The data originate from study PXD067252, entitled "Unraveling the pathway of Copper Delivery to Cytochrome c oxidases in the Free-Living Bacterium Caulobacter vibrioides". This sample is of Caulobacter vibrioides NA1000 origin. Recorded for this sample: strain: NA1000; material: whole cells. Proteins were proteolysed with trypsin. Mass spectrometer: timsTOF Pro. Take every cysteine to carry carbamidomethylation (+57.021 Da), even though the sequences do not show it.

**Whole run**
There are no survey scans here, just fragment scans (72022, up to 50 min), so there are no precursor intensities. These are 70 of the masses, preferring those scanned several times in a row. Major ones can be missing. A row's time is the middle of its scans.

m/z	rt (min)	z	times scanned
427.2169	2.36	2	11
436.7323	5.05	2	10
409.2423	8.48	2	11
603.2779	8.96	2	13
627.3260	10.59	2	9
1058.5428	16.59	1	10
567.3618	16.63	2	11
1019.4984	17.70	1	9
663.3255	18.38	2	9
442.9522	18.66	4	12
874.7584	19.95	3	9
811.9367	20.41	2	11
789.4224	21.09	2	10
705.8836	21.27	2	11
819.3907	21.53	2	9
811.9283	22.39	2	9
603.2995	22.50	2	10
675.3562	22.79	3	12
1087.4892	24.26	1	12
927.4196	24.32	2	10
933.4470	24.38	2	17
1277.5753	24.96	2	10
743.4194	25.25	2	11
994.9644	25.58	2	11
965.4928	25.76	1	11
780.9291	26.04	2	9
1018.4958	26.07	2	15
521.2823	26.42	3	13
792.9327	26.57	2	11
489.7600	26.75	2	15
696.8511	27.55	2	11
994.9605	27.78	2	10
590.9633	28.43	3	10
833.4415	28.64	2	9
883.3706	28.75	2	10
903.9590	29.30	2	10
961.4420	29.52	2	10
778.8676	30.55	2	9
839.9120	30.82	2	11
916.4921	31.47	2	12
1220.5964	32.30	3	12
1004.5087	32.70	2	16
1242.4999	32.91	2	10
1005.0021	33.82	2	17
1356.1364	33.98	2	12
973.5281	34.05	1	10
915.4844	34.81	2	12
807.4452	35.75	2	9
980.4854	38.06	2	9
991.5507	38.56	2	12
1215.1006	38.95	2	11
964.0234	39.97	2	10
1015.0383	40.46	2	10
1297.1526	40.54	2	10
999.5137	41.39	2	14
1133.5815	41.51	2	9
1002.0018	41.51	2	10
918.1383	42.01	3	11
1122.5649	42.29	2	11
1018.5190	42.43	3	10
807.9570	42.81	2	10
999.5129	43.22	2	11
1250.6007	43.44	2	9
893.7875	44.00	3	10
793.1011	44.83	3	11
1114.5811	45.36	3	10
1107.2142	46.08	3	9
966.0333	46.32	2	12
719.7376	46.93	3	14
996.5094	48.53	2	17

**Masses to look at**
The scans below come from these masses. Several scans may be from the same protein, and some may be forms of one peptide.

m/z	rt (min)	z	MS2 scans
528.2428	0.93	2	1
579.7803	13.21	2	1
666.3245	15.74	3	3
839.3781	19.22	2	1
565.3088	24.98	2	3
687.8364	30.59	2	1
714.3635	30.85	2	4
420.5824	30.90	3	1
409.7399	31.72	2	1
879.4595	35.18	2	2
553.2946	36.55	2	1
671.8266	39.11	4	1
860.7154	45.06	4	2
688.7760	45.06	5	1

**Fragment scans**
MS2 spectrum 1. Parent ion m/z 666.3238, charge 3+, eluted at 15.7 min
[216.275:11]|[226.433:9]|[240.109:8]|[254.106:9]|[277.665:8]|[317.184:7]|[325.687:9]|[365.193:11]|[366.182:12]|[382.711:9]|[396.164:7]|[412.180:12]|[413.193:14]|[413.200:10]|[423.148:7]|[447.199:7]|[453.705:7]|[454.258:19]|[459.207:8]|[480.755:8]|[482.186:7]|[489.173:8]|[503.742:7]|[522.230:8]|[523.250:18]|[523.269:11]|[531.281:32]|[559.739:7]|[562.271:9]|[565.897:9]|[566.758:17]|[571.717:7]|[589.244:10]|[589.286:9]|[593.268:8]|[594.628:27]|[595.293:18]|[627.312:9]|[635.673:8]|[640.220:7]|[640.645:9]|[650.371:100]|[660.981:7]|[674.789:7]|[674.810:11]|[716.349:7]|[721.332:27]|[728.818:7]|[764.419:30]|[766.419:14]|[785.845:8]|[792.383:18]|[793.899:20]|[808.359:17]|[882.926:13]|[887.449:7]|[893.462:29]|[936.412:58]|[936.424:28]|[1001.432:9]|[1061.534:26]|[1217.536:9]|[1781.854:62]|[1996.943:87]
Ranked matches:
* SQPTHQEQPAENPVHAAR - 0.90
Matched peaks: y6 (650.371), precursor (1996.943), y16 (1781.854), b8 (936.412), y10^2 (531.281), y7 (764.419), y8 (893.462), y16^3 (594.628), y10 (1061.534), y4 (454.258), y14^2 (792.383), b7 (808.359), y16-NH3^2 (882.926), PAEN internal (412.180), y7^2 (382.711), y6^2 (325.687), y15^3 (562.271), PTHQE internal (593.268), b7-NH3^2 (396.164)

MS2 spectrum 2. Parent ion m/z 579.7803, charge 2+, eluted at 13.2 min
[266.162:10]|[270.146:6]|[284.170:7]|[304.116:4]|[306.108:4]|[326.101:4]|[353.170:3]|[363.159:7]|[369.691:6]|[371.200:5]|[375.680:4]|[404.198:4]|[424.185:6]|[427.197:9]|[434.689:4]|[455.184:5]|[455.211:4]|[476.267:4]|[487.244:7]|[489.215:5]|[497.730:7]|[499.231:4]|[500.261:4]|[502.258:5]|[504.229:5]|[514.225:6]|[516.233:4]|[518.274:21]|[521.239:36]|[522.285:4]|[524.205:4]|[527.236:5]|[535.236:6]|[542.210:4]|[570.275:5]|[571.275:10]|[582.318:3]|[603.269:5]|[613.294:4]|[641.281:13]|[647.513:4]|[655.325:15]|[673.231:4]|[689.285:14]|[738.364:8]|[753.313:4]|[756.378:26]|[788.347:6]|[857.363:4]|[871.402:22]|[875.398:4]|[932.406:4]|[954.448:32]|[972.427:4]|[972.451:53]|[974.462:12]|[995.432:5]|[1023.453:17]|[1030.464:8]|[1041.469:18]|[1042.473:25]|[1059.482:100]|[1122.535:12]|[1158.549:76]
Ranked matches:
* VSTDTHFSHK - 0.99
Matched peaks: y9 (1059.482), precursor (1158.549), y8 (972.451), y9-H2O^2 (521.239), y8-H2O (954.448), y6 (756.378), y9-NH3 (1042.473), y7 (871.402), y4 (518.274), y9-H2O (1041.469), y5 (655.325), b6 (641.281), y2-H2O (266.162), precursor-NH3^2 (571.275), y7-H2O^2 (427.197), y6-H2O (738.364), b9-H2O^2 (497.730), y2 (284.170), b3-H2O (270.146), y6-H2O^2 (369.691), b7 (788.347), y3 (371.200), TDTH internal (455.184), b5 (504.229), a6 (613.294), b8-H2O (857.363), b8 (875.398), y4-H2O (500.261)

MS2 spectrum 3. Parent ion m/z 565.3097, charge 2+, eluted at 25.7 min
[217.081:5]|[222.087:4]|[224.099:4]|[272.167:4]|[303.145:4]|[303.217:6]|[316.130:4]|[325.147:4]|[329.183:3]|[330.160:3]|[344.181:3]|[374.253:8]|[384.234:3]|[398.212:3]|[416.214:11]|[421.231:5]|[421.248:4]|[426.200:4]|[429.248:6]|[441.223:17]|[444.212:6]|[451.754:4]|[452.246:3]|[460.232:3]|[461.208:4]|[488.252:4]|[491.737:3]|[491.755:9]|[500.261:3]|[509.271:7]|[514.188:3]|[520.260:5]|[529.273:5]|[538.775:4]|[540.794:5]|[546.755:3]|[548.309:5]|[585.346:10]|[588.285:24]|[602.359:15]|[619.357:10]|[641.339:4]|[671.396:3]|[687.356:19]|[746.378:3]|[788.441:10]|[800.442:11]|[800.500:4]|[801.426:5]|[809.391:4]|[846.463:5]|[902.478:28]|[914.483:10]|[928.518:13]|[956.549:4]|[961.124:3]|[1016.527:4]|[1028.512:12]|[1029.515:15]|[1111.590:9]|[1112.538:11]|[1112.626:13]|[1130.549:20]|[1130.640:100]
Ranked matches:
* LNGGWDIAKR - 0.99
Matched peaks: y8 (902.478), y5 (602.359), y6 (788.441), y5-NH3 (585.346), y3 (374.253), y2 (303.217), y8^2 (451.754), y9 (1016.527), b4-NH3 (325.147), b8-H2O (809.391), y9-NH3^2 (500.261)

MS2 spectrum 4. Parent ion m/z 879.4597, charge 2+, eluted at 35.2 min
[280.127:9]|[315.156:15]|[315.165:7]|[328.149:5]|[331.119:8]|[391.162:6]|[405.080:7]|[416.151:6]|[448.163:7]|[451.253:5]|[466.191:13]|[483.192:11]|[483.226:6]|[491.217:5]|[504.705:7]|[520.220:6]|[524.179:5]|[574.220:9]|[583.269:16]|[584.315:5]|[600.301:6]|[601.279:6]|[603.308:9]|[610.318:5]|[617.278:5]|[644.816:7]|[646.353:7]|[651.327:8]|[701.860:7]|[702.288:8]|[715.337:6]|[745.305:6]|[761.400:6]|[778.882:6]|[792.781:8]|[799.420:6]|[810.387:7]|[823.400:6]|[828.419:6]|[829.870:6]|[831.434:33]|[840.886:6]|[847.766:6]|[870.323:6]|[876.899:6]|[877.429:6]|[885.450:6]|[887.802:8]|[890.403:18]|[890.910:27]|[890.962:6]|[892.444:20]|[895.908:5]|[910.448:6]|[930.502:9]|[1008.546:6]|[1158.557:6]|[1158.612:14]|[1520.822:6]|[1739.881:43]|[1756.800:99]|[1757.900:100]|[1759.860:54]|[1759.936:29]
Ranked matches:
* QVSEGVDLVGQTGEALR - 0.90
Matched peaks: precursor (1757.900), y8 (831.434), b6-NH3 (583.269), y11 (1158.612), y9 (930.502), b3 (315.165), y6 (646.353), b5-H2O (483.226), b6 (600.301), b8 (828.419), b9-NH3 (910.448)

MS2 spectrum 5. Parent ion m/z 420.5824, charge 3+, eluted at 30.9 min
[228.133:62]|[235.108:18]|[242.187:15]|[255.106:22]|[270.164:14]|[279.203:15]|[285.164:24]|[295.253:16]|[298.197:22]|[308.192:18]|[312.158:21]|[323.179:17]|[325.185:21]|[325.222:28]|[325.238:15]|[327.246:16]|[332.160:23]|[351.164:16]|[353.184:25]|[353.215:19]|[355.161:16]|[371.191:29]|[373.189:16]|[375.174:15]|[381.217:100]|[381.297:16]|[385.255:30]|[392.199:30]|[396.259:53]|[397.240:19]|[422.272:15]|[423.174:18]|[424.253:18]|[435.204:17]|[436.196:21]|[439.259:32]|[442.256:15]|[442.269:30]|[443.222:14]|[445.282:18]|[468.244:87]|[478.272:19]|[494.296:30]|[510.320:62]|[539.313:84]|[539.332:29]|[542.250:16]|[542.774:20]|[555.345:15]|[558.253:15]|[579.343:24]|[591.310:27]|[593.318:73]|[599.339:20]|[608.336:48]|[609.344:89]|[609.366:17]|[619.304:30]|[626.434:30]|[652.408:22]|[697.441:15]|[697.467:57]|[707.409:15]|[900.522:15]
Ranked matches:
* VKVDPINIYAK - 0.99
Matched peaks: y3 (381.217), b5 (539.313), y5 (608.336), y4 (494.296), b4 (442.269), y5-NH3 (591.310), b6 (652.408), VDP internal (312.158), b4-H2O (424.253), b5^2 (270.164)

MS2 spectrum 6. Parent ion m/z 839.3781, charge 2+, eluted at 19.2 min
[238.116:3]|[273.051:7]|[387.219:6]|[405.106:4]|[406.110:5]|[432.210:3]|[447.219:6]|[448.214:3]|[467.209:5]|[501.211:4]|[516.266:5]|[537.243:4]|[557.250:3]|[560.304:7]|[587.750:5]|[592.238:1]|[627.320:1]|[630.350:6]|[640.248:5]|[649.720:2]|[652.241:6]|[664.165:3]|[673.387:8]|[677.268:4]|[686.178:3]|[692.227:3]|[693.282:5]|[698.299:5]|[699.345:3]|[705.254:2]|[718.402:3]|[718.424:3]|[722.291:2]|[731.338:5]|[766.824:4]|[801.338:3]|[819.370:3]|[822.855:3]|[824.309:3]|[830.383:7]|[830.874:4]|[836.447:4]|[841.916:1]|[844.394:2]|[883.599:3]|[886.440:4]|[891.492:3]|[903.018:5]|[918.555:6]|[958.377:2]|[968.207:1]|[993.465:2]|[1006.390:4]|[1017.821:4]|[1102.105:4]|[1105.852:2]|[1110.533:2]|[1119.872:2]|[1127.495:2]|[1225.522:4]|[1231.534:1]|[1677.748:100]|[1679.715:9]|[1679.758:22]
Ranked matches:
* CEDKGDHYLIN(deam)GQK - 0.50
* CEDKGDHYLINGQ(deam)K - 0.20
Matched peaks (top candidate): precursor (1677.748), y6 (673.387), precursor-H2O^2 (830.383), y5 (560.304), y4 (447.219), b12-H2O^2 (693.282), b3 (405.106), precursor-NH3^2 (830.874), y7 (836.447), b7-H2O (824.309), b6 (705.254), b10 (1231.534)

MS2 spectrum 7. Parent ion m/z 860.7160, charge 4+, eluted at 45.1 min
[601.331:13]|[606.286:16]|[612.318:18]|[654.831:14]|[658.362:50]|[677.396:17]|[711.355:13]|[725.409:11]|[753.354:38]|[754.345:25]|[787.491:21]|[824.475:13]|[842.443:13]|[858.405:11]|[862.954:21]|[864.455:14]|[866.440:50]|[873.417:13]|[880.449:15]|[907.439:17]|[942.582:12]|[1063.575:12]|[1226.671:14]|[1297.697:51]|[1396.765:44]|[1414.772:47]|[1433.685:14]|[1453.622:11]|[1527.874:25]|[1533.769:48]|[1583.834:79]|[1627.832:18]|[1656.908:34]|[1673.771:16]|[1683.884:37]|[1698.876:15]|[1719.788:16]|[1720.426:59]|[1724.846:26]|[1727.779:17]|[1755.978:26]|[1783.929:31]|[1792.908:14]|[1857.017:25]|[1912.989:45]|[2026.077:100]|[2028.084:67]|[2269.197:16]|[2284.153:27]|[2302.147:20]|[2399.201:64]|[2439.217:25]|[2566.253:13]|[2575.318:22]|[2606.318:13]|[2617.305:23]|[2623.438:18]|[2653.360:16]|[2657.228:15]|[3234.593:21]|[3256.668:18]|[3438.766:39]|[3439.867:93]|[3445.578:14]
Ranked matches:
* LLVRPHAPDATGSVLEVTPASAGWTHVGFQVVK - 0.90
Matched peaks: y19 (2026.077), precursor (3439.867), y15 (1583.834), precursor^2 (1720.426), b13-H2O (1297.697), b13^2 (658.362), b14 (1414.772), y18 (1912.989), b14-H2O (1396.765), b16 (1656.908), y17 (1783.929), b17 (1755.978), b15 (1527.874), b18 (1857.017), b7 (787.491), y6 (677.396), y26 (2653.360), y22 (2269.197)
Probably mixed in: LAPELLDHPLKPTALVCANDDMAAGVLSAAHAR, charge 4, m/z 860.20; its peaks: y6 (612.318), y7 (725.409), y8 (824.475), b21 (2284.153)

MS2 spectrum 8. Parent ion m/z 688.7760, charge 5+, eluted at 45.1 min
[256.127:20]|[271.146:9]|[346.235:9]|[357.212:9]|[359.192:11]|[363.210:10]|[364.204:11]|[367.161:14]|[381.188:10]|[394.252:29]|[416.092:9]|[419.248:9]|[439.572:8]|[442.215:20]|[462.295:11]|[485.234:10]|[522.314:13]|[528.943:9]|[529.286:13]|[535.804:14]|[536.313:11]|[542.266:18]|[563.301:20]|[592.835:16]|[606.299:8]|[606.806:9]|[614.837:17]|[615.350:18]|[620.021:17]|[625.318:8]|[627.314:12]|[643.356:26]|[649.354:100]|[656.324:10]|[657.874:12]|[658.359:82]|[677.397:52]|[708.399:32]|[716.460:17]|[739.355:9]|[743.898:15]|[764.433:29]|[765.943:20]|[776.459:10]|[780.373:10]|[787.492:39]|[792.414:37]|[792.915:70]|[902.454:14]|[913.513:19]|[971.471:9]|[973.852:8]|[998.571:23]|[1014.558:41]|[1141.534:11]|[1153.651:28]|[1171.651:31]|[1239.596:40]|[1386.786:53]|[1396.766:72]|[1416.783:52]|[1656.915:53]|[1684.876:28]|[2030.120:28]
Same neutral mass as scan 7, at another charge and at about the same time. Recurring here: that scan's b7, b13^2, b16 and y6.
Ranked matches:
* LLVRPHAPDATGSVLEVTPASAGWTHVGFQVVK - 0.90
Matched peaks: b13-H2O^2 (649.354), b13^2 (658.359), b14-H2O (1396.766), y15^2 isotope (792.915), b16 (1656.915), y6 (677.397), y9 (1014.558), b7 (787.492), y15^2 (792.414), b11 (1171.651), b15^2 (764.433), b7^2 (394.252), y16 (1684.876), b11-H2O (1153.651), PAS internal (256.127), y8 (913.513), b12^2 (614.837), b6 (716.460), y14^2 (743.898), b10^2 (535.804), y7 (776.459), GSVL internal (357.212)

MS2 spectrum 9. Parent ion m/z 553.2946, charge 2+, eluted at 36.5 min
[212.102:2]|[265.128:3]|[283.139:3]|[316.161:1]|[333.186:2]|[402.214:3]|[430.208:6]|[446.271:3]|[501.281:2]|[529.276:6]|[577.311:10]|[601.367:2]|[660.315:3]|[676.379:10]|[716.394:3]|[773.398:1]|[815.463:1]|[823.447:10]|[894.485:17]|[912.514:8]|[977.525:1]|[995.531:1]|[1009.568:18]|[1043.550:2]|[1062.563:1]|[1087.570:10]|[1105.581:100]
Ranked matches: unknown

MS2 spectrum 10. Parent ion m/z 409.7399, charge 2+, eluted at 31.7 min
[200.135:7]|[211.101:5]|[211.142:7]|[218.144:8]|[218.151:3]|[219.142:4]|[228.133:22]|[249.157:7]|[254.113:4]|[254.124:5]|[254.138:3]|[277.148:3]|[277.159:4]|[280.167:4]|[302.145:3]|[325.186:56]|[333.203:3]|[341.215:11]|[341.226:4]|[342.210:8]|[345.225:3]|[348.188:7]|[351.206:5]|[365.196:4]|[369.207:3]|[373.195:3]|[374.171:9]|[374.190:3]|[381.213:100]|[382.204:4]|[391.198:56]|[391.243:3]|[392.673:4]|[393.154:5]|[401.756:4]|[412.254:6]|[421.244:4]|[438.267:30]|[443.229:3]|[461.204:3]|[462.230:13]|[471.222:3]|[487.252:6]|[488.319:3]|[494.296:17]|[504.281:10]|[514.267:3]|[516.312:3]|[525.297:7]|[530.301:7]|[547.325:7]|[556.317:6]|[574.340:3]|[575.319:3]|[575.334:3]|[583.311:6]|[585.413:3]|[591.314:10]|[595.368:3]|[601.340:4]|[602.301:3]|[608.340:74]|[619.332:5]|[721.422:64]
Against scan 5, the neutral mass is about 441.26 Da lighter. Recurring here: scan 5's y3, y4 and y5. Moved by the same mass: that scan's b6 to 211.142 (b2 here).
Ranked matches:
* PINIYAK - 0.98
Matched peaks: y3 (381.213), y5 (608.340), y6 (721.422), NIY internal (391.198), b3 (325.186), b4 (438.267), IN internal (228.133), y4 (494.296), INI internal (341.215), INIY internal (504.281), y5-NH3 (591.314), b2 (211.142), IYA internal (348.188), b4-NH3 (421.244), b5 (601.340), y2 (218.151)

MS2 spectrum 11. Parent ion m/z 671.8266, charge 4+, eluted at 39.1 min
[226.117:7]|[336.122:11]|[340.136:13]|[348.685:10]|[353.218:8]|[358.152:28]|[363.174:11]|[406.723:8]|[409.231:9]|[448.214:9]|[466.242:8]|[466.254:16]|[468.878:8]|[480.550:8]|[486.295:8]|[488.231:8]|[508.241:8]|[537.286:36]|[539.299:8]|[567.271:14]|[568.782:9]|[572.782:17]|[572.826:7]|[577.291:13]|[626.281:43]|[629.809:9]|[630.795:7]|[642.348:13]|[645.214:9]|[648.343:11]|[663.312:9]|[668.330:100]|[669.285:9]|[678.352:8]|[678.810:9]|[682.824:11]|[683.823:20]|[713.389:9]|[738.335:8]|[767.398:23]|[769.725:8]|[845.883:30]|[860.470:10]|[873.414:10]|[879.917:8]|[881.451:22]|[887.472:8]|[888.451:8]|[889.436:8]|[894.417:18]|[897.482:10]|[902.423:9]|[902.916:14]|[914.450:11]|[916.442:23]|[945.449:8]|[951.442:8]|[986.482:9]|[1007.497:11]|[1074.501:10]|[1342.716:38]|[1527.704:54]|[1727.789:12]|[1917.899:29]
Ranked matches:
* GYHPVGAPHGYDLYYLNVMAGPHR - 0.99
Matched peaks: y6 (668.330), b14 (1527.704), b12^2 (626.281), y5 (537.286), b15^2 (845.883), b17 (1917.899), b3 (358.152), y7 (767.398), b9 (916.442), y8 (881.451), y4 (466.254), b13^2 (682.824), GYD internal (336.122), b19^2 (1074.501), y3 (409.231), b16^2 (902.423), a9 (888.451), GAP internal (226.117)

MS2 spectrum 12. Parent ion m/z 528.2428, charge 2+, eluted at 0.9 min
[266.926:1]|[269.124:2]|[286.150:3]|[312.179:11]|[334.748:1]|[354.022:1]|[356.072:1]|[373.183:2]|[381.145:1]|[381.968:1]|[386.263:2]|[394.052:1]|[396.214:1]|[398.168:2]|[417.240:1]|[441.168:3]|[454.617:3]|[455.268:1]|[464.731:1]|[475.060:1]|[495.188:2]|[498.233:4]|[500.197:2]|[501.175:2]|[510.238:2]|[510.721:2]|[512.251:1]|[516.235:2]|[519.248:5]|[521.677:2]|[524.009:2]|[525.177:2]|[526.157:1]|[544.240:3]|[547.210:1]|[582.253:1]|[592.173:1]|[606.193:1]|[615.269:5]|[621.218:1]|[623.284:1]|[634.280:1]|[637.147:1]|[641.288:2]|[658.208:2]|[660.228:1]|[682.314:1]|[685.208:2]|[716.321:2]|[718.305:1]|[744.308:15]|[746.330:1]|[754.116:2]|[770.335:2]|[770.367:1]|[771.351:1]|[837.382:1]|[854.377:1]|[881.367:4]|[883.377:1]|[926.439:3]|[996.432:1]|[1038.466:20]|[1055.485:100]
Ranked matches:
* EREEAEHR - 0.90
Matched peaks: precursor (1055.485), b6 (744.308), y2 (312.179), precursor-H2O^2 (519.248), b5 (615.269), b7 (881.367), b2 (286.150), y7 (926.439), b4 (544.240), a4 (516.235), b2-NH3 (269.124), y5 (641.288), b3-NH3 (398.168), y6 (770.335), y5-H2O (623.284), y4 (512.251)

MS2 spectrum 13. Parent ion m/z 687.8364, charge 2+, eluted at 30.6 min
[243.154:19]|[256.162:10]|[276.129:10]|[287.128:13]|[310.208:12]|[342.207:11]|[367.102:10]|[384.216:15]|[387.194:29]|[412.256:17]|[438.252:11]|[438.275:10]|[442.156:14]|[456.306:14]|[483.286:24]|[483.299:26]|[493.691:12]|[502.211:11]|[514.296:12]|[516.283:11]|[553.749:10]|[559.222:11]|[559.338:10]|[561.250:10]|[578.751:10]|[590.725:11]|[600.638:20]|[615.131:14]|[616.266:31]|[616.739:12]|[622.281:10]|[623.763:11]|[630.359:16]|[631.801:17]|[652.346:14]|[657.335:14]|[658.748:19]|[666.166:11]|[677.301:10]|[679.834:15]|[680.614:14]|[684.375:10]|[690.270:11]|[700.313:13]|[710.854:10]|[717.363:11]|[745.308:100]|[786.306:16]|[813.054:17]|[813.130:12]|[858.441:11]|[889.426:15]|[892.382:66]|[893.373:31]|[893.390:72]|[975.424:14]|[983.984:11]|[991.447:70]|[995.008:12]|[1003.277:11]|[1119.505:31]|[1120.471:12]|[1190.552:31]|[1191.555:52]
Ranked matches:
* LAAGAVFEGGDPDR - 0.99
Matched peaks: y7 (745.308), y8 isotope (893.390), y9 (991.447), y8 (892.382), y6 (616.266), y12 (1190.552), y11 (1119.505), y3 (387.194), b6 (483.286), b7 (630.359), y13-H2O^2 (622.281), b3 (256.162)

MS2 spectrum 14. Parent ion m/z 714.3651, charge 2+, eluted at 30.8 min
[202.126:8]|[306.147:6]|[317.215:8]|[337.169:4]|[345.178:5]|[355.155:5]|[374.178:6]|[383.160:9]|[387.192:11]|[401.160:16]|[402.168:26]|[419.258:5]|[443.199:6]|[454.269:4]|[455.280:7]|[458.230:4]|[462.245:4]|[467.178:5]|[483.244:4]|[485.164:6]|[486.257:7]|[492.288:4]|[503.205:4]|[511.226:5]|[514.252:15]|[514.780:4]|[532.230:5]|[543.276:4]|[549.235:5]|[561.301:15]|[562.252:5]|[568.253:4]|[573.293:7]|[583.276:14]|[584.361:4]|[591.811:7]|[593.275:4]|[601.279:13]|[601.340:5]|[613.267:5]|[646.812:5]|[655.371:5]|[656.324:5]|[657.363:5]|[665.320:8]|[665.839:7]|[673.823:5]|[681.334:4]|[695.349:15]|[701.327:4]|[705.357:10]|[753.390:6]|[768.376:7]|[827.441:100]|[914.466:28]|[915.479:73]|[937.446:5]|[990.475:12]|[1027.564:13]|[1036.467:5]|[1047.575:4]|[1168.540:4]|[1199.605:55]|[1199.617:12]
Ranked matches:
* VEGDLSPEFHGLK - 0.99
Matched peaks: y7 (827.441), y11 (1199.605), y8 (914.466), b4 (401.160), b5 (514.252), b6-H2O (583.276), b6 (601.279), y9 (1027.564), precursor-H2O^2 (705.357), b4-H2O (383.160), y3 (317.215), y12-NH3^2 (656.324), PEFH internal (511.226), y5 (601.340), y4 (454.269), PEFHGL internal (681.334), b11 (1168.540)

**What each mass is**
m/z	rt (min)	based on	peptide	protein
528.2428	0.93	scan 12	EREEAEHR	Methyl-accepting chemotaxis protein (A0A0H3CAJ9)
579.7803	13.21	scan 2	VSTDTHFSHK	Alkyl hydroperoxide reductase C (A0A0H3CDP2)
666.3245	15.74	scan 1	SQPTHQEQPAENPVHAAR	Methyl-accepting chemotaxis protein (A0A0H3CAJ9)
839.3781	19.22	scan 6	CEDKGDHYLIN(deam)GQK (uncertain)	Acyl-CoA dehydrogenase (A0A0H3CB66), if the peptide is right
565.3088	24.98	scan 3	LNGGWDIAKR	Acyl-CoA dehydrogenase (A0A0H3CB66)
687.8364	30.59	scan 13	LAAGAVFEGGDPDR	iolB
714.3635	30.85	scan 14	VEGDLSPEFHGLK	Methyl-accepting chemotaxis protein (A0A0H3CAJ9)
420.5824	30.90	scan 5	VKVDPINIYAK	YnbE-like lipoprotein (A0A0H3CDP7)
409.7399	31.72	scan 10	PINIYAK	YnbE-like lipoprotein (A0A0H3CDP7)
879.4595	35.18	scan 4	QVSEGVDLVGQTGEALR	Methyl-accepting chemotaxis protein (A0A0H3CAJ9)
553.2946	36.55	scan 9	unassigned	-
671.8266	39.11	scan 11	GYHPVGAPHGYDLYYLNVMAGPHR	iolB
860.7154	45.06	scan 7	LLVRPHAPDATGSVLEVTPASAGWTHVGFQVVK	iolB
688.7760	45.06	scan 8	LLVRPHAPDATGSVLEVTPASAGWTHVGFQVVK	iolB

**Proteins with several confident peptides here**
- Scans 1, 4, 12 and 14: 4 peptides of Methyl-accepting chemotaxis protein (CCNA_02402, A0A0H3CAJ9). These scans cover residues 175-182, 206-218, 392-408 and 486-503 of its 514 residues.
- Scans 5 and 10: 2 peptides of YnbE-like lipoprotein (CCNA_03666, A0A0H3CDP7). These scans cover residues 27-37 of its 61 residues.
- Scans 7, 8, 11 and 13: 3 peptides of Myo-inositol catabolism protein IolB (iolB, A0A0H3C7W4). These scans cover residues 5-51 and 229-252 of its 269 residues.